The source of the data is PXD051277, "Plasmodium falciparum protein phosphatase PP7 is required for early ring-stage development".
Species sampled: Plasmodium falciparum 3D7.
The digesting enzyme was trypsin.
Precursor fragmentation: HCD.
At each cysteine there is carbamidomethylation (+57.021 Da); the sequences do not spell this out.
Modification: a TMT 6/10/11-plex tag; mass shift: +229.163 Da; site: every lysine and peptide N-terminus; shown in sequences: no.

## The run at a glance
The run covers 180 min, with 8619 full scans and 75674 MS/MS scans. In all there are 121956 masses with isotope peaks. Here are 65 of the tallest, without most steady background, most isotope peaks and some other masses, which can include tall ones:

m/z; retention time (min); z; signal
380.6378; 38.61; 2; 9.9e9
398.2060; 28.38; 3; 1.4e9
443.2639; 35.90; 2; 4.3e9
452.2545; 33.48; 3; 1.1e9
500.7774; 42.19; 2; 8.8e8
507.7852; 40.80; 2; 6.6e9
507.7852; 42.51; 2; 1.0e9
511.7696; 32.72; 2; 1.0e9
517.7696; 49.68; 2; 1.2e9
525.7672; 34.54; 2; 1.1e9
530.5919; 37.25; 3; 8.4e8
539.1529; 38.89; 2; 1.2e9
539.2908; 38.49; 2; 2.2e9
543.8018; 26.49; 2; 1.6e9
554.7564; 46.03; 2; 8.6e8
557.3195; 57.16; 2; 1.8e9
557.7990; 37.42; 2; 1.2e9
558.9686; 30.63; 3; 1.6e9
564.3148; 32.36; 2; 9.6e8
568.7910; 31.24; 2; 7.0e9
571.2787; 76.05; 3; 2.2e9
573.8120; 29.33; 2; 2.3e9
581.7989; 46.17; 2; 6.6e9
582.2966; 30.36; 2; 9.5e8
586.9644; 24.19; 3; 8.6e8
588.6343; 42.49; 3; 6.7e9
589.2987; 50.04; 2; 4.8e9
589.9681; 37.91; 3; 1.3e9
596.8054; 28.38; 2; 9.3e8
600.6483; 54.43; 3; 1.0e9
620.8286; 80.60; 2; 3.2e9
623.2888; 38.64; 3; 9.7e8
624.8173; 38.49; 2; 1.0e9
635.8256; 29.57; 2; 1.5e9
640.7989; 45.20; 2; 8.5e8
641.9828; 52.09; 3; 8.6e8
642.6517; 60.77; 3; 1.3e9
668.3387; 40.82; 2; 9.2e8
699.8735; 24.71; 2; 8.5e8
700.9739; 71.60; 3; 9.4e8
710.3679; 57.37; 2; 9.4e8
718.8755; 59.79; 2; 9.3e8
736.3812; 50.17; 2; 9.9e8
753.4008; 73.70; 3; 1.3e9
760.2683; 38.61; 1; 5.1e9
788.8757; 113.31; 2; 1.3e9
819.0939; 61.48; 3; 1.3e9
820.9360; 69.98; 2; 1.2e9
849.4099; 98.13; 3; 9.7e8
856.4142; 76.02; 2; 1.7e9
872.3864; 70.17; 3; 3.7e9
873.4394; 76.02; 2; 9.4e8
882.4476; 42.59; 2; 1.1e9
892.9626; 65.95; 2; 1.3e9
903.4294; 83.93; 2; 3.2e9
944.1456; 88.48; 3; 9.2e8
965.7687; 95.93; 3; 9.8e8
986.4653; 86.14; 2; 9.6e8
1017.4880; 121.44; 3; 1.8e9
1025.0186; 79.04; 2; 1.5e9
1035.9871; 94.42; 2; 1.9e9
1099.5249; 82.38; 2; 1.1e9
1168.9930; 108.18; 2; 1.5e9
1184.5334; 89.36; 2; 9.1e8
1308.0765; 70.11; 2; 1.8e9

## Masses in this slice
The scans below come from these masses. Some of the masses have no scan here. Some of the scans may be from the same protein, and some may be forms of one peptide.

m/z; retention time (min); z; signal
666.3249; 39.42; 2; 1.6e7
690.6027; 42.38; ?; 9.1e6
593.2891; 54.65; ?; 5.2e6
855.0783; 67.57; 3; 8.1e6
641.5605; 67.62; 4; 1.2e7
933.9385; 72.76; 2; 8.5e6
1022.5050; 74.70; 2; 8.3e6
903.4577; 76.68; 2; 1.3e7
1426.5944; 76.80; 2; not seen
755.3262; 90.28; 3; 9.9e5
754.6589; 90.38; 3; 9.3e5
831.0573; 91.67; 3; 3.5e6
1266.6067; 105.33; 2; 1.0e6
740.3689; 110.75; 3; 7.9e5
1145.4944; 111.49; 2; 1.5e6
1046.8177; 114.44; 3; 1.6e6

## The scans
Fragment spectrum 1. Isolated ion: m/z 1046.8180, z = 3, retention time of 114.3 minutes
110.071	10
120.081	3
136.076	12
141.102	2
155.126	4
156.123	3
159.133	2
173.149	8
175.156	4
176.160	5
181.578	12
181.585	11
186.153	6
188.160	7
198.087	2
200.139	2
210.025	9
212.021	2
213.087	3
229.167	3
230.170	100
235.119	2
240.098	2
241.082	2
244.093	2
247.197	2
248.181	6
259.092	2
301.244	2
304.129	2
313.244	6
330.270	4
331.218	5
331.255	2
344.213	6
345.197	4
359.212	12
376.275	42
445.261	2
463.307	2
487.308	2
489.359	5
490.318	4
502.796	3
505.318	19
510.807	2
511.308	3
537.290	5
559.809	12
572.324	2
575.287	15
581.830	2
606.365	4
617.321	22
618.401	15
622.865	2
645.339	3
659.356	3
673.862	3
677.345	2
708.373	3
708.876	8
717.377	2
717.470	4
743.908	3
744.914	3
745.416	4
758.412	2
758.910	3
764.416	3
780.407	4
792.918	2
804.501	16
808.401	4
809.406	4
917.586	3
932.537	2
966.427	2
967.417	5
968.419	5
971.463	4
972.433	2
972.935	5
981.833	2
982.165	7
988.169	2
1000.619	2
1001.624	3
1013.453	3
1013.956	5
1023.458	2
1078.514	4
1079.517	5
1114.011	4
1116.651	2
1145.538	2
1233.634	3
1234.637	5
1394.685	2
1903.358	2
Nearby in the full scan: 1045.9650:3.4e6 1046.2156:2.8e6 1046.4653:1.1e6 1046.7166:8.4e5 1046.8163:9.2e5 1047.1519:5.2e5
Identified fragments: none made
Peptide matches: no reliable match

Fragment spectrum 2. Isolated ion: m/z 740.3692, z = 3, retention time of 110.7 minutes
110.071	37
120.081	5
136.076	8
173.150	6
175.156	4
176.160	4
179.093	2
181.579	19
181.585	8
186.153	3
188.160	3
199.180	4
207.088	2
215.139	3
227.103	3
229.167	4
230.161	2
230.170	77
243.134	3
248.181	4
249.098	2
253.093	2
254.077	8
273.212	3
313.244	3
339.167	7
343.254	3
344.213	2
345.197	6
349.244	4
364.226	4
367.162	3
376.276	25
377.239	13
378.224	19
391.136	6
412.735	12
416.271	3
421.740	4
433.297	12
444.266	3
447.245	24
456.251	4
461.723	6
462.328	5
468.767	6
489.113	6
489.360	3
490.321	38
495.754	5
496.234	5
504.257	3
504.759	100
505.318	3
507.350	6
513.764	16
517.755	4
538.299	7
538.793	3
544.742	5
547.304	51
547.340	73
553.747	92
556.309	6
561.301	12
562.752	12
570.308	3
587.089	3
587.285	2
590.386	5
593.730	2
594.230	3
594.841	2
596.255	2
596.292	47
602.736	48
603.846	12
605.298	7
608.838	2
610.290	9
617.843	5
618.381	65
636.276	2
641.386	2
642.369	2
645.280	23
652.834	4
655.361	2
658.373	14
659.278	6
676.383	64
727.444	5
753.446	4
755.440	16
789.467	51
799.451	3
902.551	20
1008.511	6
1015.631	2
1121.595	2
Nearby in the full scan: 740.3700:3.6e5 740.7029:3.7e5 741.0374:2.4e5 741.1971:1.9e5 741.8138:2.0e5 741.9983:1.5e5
Identified fragments: [(376.276, "y(1) +K"), (433.297, "y(2) +G"), (547.340, "y(4) +GG"), (676.383, "y(5) +E"), (789.467, "y(6) +I"), (902.551, "y(7) +I"), (1015.631, "y(8) +I"), (377.239, "b(1) +F"), (490.321, "b(2) +L"), (618.381, "b(3) +Q"), (755.440, "b(4) +H"), (378.224, "b(4)++"), (461.723, "b(5)++ +S[Phospho]"), (602.736, "b(7)++ +S[Phospho]D"), (659.278, "b(8)++ +I"), (416.271, "y(2)-NH3"), (658.373, "y(5)-H2O"), (412.735, "b(5)-H3PO4++"), (496.234, "b(6)-H3PO4++"), (553.747, "b(7)-H3PO4++"), (593.730, "b(7)-H2O++"), (610.290, "b(8)-H3PO4++"), (349.244, "a(1)"), (462.328, "a(2)"), (590.386, "a(3)"), (727.444, "a(4)"), (215.139, "int. IE-CO"), (243.134, "int. IE"), (587.089, "int. HS[Phospho]S[Phospho]D"), (110.071, "imm(H)"), (120.081, "imm(F)"), (230.170, "tag ion"), (594.230, "b(7)-H2O++ isotope")]
Peptide matches: {"FLQHS[Phospho]S[Phospho]DIIIEGGGK": 0.99}
From: Uncharacterized protein (PF3D7_1019100, Q8IJL1)

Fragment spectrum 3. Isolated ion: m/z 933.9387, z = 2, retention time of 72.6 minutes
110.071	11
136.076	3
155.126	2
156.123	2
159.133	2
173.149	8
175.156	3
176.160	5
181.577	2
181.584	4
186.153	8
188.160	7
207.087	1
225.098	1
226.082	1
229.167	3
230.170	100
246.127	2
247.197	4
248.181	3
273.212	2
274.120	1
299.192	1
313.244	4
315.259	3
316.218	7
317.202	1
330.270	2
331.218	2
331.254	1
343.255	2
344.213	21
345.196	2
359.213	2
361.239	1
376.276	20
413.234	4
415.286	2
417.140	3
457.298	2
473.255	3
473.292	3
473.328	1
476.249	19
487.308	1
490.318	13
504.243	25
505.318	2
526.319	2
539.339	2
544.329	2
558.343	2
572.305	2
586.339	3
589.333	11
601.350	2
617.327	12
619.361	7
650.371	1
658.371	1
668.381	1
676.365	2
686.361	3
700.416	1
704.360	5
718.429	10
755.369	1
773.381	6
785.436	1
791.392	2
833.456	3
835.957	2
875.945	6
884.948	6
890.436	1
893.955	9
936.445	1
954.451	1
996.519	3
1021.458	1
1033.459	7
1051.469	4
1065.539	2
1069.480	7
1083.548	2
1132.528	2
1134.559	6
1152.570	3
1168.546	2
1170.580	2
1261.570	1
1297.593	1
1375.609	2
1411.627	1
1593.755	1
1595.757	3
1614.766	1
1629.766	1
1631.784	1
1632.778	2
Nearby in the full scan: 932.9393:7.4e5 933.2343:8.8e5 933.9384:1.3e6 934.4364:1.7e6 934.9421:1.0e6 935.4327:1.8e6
Identified fragments: [(376.276, "y(1) +K"), (490.318, "y(2) +N"), (619.361, "y(3) +E"), (718.429, "y(4) +V"), (833.456, "y(5) +D"), (996.519, "y(6) +Y"), (344.213, "b(1) +N"), (504.243, "b(2) +C"), (617.327, "b(3) +L"), (704.360, "b(4) +S"), (473.292, "y(2)-NH3"), (601.350, "y(3)-H2O"), (700.416, "y(4)-H2O"), (1065.539, "y(7)-H3PO4"), (1152.570, "y(8)-H3PO4"), (773.381, "b(5)-H3PO4"), (936.445, "b(6)-H3PO4"), (1051.469, "b(7)-H3PO4"), (316.218, "a(1)"), (476.249, "a(2)"), (589.333, "a(3)"), (676.365, "a(4)"), (884.948, "prec-H3PO4++"), (136.076, "imm(Y)"), (230.170, "tag ion")]
Peptide matches: {"NCLSS[Phospho]YDVENK": 0.90, "NCLS[Phospho]SYDVENK": 0.10}
The site of the modification is ambiguous.
From: Uncharacterized protein (PF3D7_1019100, Q8IJL1)

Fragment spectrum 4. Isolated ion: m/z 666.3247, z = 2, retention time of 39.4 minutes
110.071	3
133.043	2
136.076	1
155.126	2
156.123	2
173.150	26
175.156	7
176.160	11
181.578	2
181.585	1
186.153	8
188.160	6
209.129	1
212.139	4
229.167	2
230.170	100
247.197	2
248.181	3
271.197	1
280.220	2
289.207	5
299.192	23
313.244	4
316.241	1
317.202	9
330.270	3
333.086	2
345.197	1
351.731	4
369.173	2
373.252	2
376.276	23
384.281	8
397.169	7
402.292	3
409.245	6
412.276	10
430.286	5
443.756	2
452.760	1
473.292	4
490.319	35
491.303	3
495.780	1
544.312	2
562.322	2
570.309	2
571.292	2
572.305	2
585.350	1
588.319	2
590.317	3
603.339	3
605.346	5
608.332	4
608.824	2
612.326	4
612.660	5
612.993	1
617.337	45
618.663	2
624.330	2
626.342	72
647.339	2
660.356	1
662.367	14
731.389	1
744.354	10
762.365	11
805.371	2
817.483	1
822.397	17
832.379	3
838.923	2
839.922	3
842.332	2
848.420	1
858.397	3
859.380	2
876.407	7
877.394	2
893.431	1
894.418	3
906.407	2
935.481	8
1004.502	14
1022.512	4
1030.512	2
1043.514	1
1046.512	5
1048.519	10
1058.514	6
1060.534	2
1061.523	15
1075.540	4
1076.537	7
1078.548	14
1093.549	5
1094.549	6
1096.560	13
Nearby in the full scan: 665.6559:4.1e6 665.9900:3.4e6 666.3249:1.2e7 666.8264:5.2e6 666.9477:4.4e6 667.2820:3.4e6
Identified fragments: [(376.276, "y(1) +K"), (490.319, "y(2) +N"), (605.346, "y(3) +D"), (662.367, "y(4) +G"), (822.397, "y(5) +C"), (935.481, "y(6) +I"), (397.169, "b(1) +S[Phospho]"), (842.332, "b(5)"), (473.292, "y(2)-NH3"), (588.319, "y(3)-NH3"), (805.371, "y(5)-NH3"), (412.276, "b(2)-H3PO4"), (572.305, "b(3)-H3PO4"), (744.354, "b(5)-H3PO4"), (858.397, "b(6)-H3PO4"), (369.173, "a(1)"), (617.337, "prec-H3PO4++"), (333.086, "int. CGD"), (133.043, "imm(C(cam))"), (230.170, "tag ion")]
Peptide matches: {"S[Phospho]ICGDNK": 0.99}
From: Uncharacterized protein (PF3D7_1019100, Q8IJL1)

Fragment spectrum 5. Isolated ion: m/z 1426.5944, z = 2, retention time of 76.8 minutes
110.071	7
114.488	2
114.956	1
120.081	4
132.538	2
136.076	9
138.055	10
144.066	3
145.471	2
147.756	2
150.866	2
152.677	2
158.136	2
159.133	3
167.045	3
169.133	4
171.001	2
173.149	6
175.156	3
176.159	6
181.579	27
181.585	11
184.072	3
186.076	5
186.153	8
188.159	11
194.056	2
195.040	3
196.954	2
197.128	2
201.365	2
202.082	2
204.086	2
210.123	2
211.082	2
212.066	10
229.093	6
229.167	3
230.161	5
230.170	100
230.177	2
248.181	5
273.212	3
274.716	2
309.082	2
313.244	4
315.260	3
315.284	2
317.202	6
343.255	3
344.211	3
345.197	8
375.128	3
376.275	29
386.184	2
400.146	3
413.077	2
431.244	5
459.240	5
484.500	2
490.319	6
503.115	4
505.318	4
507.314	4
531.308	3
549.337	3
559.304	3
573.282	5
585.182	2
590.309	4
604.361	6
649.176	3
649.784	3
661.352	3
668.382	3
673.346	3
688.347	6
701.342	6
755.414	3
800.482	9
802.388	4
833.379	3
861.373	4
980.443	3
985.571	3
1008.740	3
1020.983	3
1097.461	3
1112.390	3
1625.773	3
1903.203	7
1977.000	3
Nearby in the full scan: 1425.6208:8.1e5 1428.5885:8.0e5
Identified fragments: [(376.275, "y(1) +K"), (505.318, "y(2) +E"), (668.382, "y(3) +Y"), (755.414, "y(4) +S"), (317.202, "b(1) +S"), (431.244, "b(2) +N"), (559.304, "b(3) +Q"), (688.347, "b(4) +E"), (802.388, "b(5) +N"), (531.308, "a(3)"), (136.076, "imm(Y)"), (230.170, "tag ion")]
Peptide matches: {"SNQENY[Phospho]SSN[Deamidated]YCYNYSYEK": 0.30, "SNQENY[Phospho]SSNYCYN[Deamidated]YSYEK": 0.25, "SNQENY[Phospho]SSNYCYNYSYEK selected as M+1": 0.05, "SNQENYSSNYCYNY[Phospho]SYEK selected as M+1": 0.05}
From: Uncharacterized protein (PF3D7_1019100, Q8IJL1), if the peptide is right

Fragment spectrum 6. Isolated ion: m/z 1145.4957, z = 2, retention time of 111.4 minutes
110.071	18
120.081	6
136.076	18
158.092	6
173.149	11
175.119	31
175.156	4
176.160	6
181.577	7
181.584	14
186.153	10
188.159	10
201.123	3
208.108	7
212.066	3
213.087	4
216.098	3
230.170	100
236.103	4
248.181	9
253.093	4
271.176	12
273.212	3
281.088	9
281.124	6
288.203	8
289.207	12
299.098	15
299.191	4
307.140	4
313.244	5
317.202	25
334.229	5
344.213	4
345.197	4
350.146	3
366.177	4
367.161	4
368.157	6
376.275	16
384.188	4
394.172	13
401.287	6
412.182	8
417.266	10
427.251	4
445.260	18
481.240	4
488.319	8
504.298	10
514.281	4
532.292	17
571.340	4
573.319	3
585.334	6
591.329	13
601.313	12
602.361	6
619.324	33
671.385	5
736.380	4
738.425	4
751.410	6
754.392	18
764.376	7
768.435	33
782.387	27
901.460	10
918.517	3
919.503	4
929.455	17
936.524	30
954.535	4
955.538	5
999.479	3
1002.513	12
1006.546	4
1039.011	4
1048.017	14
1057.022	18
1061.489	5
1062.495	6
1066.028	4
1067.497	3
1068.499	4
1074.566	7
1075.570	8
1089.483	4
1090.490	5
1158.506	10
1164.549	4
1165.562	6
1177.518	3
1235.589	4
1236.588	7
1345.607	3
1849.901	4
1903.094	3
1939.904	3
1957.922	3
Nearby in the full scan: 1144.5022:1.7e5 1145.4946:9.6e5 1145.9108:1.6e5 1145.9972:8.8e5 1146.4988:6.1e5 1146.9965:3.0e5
Identified fragments: [(175.119, "y(1) +R"), (288.203, "y(2) +L"), (401.287, "y(3) +I"), (488.319, "y(4) +S"), (602.361, "y(5) +N"), (317.202, "b(1) +S"), (445.260, "b(2) +Q"), (532.292, "b(3) +S"), (619.324, "b(4) +S"), (782.387, "b(5) +Y"), (929.455, "b(6) +F"), (1089.483, "b(7) +C"), (158.092, "y(1)-NH3"), (271.176, "y(2)-NH3"), (585.334, "y(5)-NH3"), (671.385, "y(6)-H3PO4"), (768.435, "y(7)-H3PO4"), (936.524, "y(9)-H3PO4"), (427.251, "b(2)-H2O"), (514.281, "b(3)-H2O"), (601.313, "b(4)-H2O"), (764.376, "b(5)-H2O"), (1158.506, "b(8)-H3PO4"), (289.207, "a(1)"), (417.266, "a(2)"), (504.298, "a(3)"), (591.329, "a(4)"), (754.392, "a(5)"), (901.460, "a(6)"), (1061.489, "a(7)"), (201.123, "int. SI"), (216.098, "int. QS"), (120.081, "imm(F)"), (136.076, "imm(Y)"), (230.170, "tag ion"), (1062.495, "a(7) isotope"), (1090.490, "b(7) isotope")]
Peptide matches: {"SQSSYFCS[Phospho]PAPS[Phospho]NSILR": 0.99}
From: Uncharacterized protein (PF3D7_1019100, Q8IJL1)

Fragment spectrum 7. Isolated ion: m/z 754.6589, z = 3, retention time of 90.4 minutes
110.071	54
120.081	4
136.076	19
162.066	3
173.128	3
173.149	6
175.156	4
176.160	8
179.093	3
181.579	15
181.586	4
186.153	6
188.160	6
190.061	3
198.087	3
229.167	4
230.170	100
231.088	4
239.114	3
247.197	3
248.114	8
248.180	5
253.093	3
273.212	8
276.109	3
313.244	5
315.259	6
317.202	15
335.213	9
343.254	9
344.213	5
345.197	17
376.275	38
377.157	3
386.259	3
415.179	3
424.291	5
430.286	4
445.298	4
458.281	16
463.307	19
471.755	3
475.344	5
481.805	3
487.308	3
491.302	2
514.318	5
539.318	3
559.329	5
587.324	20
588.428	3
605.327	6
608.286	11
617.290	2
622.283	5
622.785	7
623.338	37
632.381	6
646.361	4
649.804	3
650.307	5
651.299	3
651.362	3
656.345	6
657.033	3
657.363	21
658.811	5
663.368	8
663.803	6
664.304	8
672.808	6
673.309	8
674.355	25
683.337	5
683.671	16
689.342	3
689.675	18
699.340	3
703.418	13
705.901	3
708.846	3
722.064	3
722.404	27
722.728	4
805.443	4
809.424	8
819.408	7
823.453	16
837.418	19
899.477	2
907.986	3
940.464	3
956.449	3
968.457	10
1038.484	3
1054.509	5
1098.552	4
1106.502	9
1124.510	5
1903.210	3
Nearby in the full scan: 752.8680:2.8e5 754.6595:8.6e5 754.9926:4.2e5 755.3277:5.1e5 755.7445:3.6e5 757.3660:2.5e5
Identified fragments: [(376.275, "y(1) +K"), (463.307, "y(2) +S"), (623.338, "y(3) +C"), (722.404, "y(4) +V"), (823.453, "y(5) +T"), (345.197, "b(1) +D"), (458.281, "b(2) +L"), (587.324, "b(3) +E"), (674.355, "b(4) +S"), (837.418, "b(5) +Y"), (968.457, "b(6) +M"), (445.298, "y(2)-H2O"), (605.327, "y(3)-H2O"), (805.443, "y(5)-H2O"), (471.755, "y(6)-H2O++"), (656.345, "b(4)-H2O"), (819.408, "b(5)-H2O"), (317.202, "a(1)"), (430.286, "a(2)"), (559.329, "a(3)"), (646.361, "a(4)"), (809.424, "a(5)"), (940.464, "a(6)"), (239.114, "int. HT"), (110.071, "imm(H)"), (136.076, "imm(Y)"), (230.170, "tag ion")]
Peptide matches: {"DLESYMS[Phospho]S[Phospho]HTVCSK": 0.40, "DLESYMSS[Phospho]HT[Phospho]VCSK": 0.30, "DLESYMS[Phospho]SHT[Phospho]VCSK": 0.25}
The site of the modification is ambiguous.
From: Uncharacterized protein (PF3D7_1019100, Q8IJL1)

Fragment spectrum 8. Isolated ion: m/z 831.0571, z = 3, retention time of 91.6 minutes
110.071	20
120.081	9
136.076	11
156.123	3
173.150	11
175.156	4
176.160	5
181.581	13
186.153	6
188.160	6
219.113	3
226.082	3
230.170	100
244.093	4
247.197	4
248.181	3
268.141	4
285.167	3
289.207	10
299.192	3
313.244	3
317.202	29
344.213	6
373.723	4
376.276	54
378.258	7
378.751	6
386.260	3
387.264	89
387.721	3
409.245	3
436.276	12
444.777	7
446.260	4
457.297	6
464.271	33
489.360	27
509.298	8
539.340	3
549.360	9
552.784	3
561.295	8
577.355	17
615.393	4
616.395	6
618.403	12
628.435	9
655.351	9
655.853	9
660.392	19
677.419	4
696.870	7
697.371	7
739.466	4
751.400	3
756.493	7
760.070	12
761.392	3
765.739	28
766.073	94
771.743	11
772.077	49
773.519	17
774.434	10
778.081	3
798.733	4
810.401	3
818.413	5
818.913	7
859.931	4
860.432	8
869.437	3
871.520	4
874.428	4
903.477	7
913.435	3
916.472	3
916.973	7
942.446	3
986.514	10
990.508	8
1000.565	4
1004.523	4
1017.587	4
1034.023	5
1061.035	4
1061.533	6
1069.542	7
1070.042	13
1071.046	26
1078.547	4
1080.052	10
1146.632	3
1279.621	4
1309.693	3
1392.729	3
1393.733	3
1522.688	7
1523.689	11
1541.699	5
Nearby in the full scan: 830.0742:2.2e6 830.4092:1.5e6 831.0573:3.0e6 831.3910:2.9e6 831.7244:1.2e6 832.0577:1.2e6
Identified fragments: [(376.276, "y(1) +K"), (489.360, "y(2) +I"), (773.519, "y(4) +QR"), (387.264, "y(4)++"), (444.777, "y(5)++ +D"), (1017.587, "y(6) +E"), (509.298, "y(6)++"), (1146.632, "y(7) +E"), (1309.693, "y(8) +Y"), (655.351, "y(8)++"), (317.202, "b(1) +S"), (464.271, "b(2) +F"), (577.355, "b(3) +I"), (628.435, "y(3)-NH3"), (756.493, "y(4)-NH3"), (378.751, "y(4)-NH3++"), (871.520, "y(5)-NH3"), (1000.565, "y(6)-NH3"), (1392.729, "y(9)-H3PO4"), (696.870, "y(9)-H3PO4++"), (761.392, "y(10)-H3PO4++"), (818.413, "y(11)-H3PO4++"), (446.260, "b(2)-H2O"), (660.392, "b(4)-H3PO4"), (774.434, "b(5)-H3PO4"), (903.477, "b(6)-H3PO4"), (289.207, "a(1)"), (436.276, "a(2)"), (549.360, "a(3)"), (120.081, "imm(F)"), (136.076, "imm(Y)"), (230.170, "tag ion"), (655.853, "y(8)++ isotope"), (697.371, "y(9)-H3PO4++ isotope"), (818.913, "y(11)-H3PO4++ isotope"), (1393.733, "y(9)-H3PO4 isotope")]
Peptide matches: {"SFIT[Phospho]NET[Phospho]YEEDQRIK": 0.99}
From: Uncharacterized protein (PF3D7_1019100, Q8IJL1)

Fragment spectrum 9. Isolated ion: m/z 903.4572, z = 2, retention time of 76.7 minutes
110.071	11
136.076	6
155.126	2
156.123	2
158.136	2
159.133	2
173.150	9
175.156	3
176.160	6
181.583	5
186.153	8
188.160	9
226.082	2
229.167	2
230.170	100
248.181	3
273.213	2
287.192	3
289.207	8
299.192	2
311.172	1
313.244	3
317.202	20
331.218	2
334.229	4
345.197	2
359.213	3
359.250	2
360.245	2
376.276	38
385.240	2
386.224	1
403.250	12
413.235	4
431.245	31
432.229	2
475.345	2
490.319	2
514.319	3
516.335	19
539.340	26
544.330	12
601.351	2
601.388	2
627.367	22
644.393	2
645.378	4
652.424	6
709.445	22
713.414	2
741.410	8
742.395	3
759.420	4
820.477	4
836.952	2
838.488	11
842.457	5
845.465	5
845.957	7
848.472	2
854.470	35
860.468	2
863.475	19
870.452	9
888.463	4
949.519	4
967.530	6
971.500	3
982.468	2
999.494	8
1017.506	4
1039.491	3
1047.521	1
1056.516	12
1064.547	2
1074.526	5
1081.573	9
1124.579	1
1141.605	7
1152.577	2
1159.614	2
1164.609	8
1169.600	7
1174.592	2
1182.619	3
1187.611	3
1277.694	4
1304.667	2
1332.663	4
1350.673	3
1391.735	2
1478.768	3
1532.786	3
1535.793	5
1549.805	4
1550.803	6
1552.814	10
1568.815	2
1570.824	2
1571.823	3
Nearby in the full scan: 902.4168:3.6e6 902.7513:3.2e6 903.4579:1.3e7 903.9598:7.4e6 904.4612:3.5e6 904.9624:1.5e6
Identified fragments: [(376.276, "y(1) +K"), (539.340, "y(2) +Y"), (652.424, "y(3) +L"), (709.445, "y(4) +G"), (838.488, "y(5) +E"), (967.530, "y(6) +E"), (1081.573, "y(7) +N"), (317.202, "b(1) +S"), (431.245, "b(2) +N"), (544.330, "b(3) +L"), (359.250, "y(1)-NH3"), (820.477, "y(5)-H2O"), (949.519, "y(6)-H2O"), (1064.547, "y(7)-NH3"), (1164.609, "y(8)-H3PO4"), (1277.694, "y(9)-H3PO4"), (1391.735, "y(10)-H3PO4"), (413.235, "b(2)-H2O"), (627.367, "b(4)-H3PO4"), (741.410, "b(5)-H3PO4"), (870.452, "b(6)-H3PO4"), (999.494, "b(7)-H3PO4"), (1056.516, "b(8)-H3PO4"), (1169.600, "b(9)-H3PO4"), (1332.663, "b(10)-H3PO4"), (289.207, "a(1)"), (403.250, "a(2)"), (516.335, "a(3)"), (854.470, "prec-H3PO4++"), (136.076, "imm(Y)"), (230.170, "tag ion")]
Peptide matches: {"SNLT[Phospho]NEEGLYK": 0.99}
From: Uncharacterized protein (PF3D7_1019100, Q8IJL1)

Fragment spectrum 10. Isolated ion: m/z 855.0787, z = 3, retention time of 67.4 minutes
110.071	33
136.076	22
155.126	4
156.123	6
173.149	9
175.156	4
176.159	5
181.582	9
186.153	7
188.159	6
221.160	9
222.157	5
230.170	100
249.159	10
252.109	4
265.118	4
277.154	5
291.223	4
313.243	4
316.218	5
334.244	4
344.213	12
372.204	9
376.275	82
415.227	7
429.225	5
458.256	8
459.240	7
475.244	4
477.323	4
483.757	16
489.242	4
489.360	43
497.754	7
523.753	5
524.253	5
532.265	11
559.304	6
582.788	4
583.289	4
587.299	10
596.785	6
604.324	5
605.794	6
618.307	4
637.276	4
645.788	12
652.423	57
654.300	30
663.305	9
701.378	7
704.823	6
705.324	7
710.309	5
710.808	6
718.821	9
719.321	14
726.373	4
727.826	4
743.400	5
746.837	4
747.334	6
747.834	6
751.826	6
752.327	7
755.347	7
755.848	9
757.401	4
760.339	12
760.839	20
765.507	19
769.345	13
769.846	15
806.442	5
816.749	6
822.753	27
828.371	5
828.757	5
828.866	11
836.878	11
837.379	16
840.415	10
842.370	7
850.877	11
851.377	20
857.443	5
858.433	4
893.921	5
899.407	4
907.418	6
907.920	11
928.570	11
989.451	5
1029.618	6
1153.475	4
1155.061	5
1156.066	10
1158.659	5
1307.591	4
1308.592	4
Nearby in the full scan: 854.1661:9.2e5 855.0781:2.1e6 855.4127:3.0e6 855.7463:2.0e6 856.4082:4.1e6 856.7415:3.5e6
Identified fragments: [(376.275, "y(1) +K"), (489.360, "y(2) +I"), (652.423, "y(3) +Y"), (765.507, "y(4) +I"), (928.570, "y(5) +Y"), (1029.618, "y(6) +T"), (1158.659, "y(7) +E"), (344.213, "b(1) +N"), (458.256, "b(2) +N"), (587.299, "b(3) +E"), (743.400, "b(4) +R"), (372.204, "b(4)++"), (857.443, "b(5) +N"), (429.225, "b(5)++"), (497.754, "b(6)++ +H"), (726.373, "b(4)-NH3"), (840.415, "b(5)-NH3"), (489.242, "b(6)-NH3++"), (532.265, "b(7)-H3PO4++"), (596.785, "b(8)-H3PO4++"), (1307.591, "b(9)-H3PO4"), (654.300, "b(9)-H3PO4++"), (718.821, "b(10)-H3PO4++"), (769.345, "b(11)-H3PO4++"), (850.877, "b(12)-H3PO4++"), (907.418, "b(13)-H3PO4++"), (316.218, "a(1)"), (559.304, "a(3)"), (249.159, "int. YI-CO"), (252.109, "int. NH"), (265.118, "int. TY"), (277.154, "int. YI"), (110.071, "imm(H)"), (136.076, "imm(Y)"), (230.170, "tag ion"), (719.321, "b(10)-H3PO4++ isotope"), (769.846, "b(11)-H3PO4++ isotope"), (851.377, "b(12)-H3PO4++ isotope"), (907.920, "b(13)-H3PO4++ isotope"), (1308.592, "b(9)-H3PO4 isotope")]
Peptide matches: {"NNERNHS[Phospho]EDETYIYIK": 0.99}
From: Uncharacterized protein (PF3D7_1019100, Q8IJL1)

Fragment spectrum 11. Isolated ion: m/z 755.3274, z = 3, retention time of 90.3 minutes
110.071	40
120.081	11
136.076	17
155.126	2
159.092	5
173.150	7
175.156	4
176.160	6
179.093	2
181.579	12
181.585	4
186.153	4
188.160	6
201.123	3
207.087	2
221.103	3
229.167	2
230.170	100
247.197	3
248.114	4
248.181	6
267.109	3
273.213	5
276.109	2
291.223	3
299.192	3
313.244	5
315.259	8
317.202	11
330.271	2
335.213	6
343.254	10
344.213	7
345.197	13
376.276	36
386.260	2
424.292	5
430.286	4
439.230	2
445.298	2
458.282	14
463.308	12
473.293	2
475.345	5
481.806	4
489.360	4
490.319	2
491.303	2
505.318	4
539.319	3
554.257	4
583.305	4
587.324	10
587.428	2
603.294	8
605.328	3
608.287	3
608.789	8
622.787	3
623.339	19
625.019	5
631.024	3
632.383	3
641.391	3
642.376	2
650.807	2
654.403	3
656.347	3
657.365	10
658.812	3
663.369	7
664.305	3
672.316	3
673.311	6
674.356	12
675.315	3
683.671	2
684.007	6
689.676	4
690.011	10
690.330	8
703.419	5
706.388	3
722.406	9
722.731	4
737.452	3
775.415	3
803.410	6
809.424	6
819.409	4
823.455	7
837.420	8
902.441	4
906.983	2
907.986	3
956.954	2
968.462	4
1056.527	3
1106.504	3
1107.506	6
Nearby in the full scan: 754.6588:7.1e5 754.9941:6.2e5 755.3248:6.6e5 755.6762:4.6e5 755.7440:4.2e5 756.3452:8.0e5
Identified fragments: [(376.276, "y(1) +K"), (463.308, "y(2) +S"), (623.339, "y(3) +C"), (722.406, "y(4) +V"), (823.455, "y(5) +T"), (345.197, "b(1) +D"), (458.282, "b(2) +L"), (587.324, "b(3) +E"), (674.356, "b(4) +S"), (837.420, "b(5) +Y"), (968.462, "b(6) +M"), (445.298, "y(2)-H2O"), (605.328, "y(3)-H2O"), (656.347, "b(4)-H2O"), (819.409, "b(5)-H2O"), (317.202, "a(1)"), (430.286, "a(2)"), (809.424, "a(5)"), (110.071, "imm(H)"), (136.076, "imm(Y)"), (230.170, "tag ion")]
Peptide matches: {"DLESYMS[Phospho]S[Phospho]HTVCSK selected as M+2": 0.95}
From: Uncharacterized protein (PF3D7_1019100, Q8IJL1)

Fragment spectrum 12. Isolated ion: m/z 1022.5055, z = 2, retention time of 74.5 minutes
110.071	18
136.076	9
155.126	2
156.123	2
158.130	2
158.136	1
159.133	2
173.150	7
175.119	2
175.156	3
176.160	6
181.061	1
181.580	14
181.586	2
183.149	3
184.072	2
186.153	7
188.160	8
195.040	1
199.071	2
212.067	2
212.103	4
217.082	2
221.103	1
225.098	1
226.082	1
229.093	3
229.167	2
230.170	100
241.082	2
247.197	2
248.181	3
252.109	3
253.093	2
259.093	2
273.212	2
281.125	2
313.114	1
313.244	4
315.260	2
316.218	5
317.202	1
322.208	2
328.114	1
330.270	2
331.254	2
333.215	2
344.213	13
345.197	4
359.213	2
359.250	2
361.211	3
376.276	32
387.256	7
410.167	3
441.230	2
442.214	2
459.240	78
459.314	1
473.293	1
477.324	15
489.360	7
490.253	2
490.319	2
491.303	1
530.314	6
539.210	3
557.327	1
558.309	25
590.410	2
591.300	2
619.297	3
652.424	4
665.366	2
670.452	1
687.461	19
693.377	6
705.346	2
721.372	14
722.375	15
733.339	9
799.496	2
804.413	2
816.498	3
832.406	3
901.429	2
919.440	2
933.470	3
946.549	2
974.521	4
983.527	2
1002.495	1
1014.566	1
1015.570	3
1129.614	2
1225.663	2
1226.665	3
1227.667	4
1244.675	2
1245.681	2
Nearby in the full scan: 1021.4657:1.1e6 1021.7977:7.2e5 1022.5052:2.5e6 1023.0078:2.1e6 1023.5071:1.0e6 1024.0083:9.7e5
Identified fragments: [(376.276, "y(1) +K"), (477.324, "y(2) +T"), (590.410, "y(3) +I"), (687.461, "y(4) +P"), (816.498, "y(5) +E"), (344.213, "b(1) +N"), (459.240, "b(2) +D"), (558.309, "b(3) +V"), (721.372, "b(4) +Y"), (359.250, "y(1)-NH3"), (459.314, "y(2)-H2O"), (1014.566, "y(7)-H3PO4"), (1225.663, "y(9)-H3PO4"), (441.230, "b(2)-H2O"), (442.214, "b(2)-NH3"), (316.218, "a(1)"), (530.314, "a(3)"), (693.377, "a(4)"), (136.076, "imm(Y)"), (230.170, "tag ion")]
Peptide matches: {"NDVYPNS[Phospho]EEPITK": 0.99}
From: Uncharacterized protein (PF3D7_1019100, Q8IJL1)

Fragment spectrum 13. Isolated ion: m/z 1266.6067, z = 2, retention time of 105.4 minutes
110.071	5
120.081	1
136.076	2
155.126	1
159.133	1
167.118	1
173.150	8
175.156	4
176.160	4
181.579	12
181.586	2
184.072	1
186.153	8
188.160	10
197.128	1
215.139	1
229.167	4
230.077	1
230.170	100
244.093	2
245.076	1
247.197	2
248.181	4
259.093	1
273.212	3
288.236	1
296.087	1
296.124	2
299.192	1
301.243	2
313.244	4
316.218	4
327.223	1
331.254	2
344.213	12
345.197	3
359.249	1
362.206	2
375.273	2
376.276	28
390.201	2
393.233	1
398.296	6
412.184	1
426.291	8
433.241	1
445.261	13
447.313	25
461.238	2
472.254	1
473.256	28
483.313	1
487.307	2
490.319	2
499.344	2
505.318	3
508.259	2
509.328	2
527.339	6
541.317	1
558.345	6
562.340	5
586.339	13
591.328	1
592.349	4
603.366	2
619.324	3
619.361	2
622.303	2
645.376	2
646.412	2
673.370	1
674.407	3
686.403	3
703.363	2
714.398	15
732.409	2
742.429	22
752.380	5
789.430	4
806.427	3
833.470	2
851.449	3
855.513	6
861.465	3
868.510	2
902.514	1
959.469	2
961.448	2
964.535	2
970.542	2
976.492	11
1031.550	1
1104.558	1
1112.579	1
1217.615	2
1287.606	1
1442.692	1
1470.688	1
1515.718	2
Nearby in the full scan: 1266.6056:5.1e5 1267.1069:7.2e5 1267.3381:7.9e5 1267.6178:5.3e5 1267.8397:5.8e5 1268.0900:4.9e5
Identified fragments: [(376.276, "y(1) +K"), (447.313, "y(2) +A"), (562.340, "y(3) +D"), (806.427, "y(5) +PM[Oxidation]"), (344.213, "b(1) +N"), (473.256, "b(2) +E"), (586.339, "b(3) +I"), (714.398, "b(4) +Q"), (861.465, "b(5) +F"), (976.492, "b(6) +D"), (1104.558, "b(7) +Q"), (359.249, "y(1)-NH3"), (645.376, "y(4)-CH4SO"), (742.429, "y(5)-CH4SO"), (855.513, "y(6)-CH4SO"), (970.542, "y(7)-CH4SO"), (959.469, "b(6)-NH3"), (1287.606, "b(9)-H3PO4"), (1515.718, "b(11)-H3PO4"), (316.218, "a(1)"), (445.261, "a(2)"), (558.345, "a(3)"), (686.403, "a(4)"), (833.470, "a(5)"), (1217.615, "prec-H3PO4++"), (120.081, "imm(F)"), (230.170, "tag ion")]
Peptide matches: {"NEIQFDQS[Phospho]NIDIPM[Oxidation]DAK": 0.99}
From: Uncharacterized protein (PF3D7_1019100, Q8IJL1)

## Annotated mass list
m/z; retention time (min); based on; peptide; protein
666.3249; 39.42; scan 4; S[Phospho]ICGDNK; Uncharacterized protein (Q8IJL1)
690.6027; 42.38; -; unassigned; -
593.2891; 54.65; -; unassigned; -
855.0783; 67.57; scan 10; NNERNHS[Phospho]EDETYIYIK; Uncharacterized protein (Q8IJL1)
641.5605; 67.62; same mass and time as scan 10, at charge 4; NNERNHS[Phospho]EDETYIYIK; Uncharacterized protein (Q8IJL1)
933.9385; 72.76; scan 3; NCLSS[Phospho]YDVENK (site uncertain); Uncharacterized protein (Q8IJL1)
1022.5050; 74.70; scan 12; NDVYPNS[Phospho]EEPITK; Uncharacterized protein (Q8IJL1)
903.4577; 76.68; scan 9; SNLT[Phospho]NEEGLYK; Uncharacterized protein (Q8IJL1)
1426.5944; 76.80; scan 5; SNQENY[Phospho]SSN[Deamidated]YCYNYSYEK (only a guess); Uncharacterized protein (Q8IJL1), if the peptide is right
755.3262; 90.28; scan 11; DLESYMS[Phospho]S[Phospho]HTVCSK selected as M+2; Uncharacterized protein (Q8IJL1)
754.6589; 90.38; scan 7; DLESYMS[Phospho]S[Phospho]HTVCSK (site uncertain); Uncharacterized protein (Q8IJL1)
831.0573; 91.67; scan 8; SFIT[Phospho]NET[Phospho]YEEDQRIK; Uncharacterized protein (Q8IJL1)
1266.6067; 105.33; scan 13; NEIQFDQS[Phospho]NIDIPM[Oxidation]DAK; Uncharacterized protein (Q8IJL1)
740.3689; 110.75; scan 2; FLQHS[Phospho]S[Phospho]DIIIEGGGK; Uncharacterized protein (Q8IJL1)
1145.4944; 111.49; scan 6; SQSSYFCS[Phospho]PAPS[Phospho]NSILR; Uncharacterized protein (Q8IJL1)
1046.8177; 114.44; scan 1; unassigned; -

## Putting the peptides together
- Scans 2, 3, 4, 6, 7, 8, 9, 10, 11, 12 and 13: 10 peptides of Uncharacterized protein (PF3D7_1019100, Q8IJL1). These scans cover residues 57-63, 510-526, 541-551, 626-636, 883-897, 929-943, 1125-1138, 1210-1225, 1326-1342 and 1656-1668 of its 1928 residues. Scan 5 may belong here too.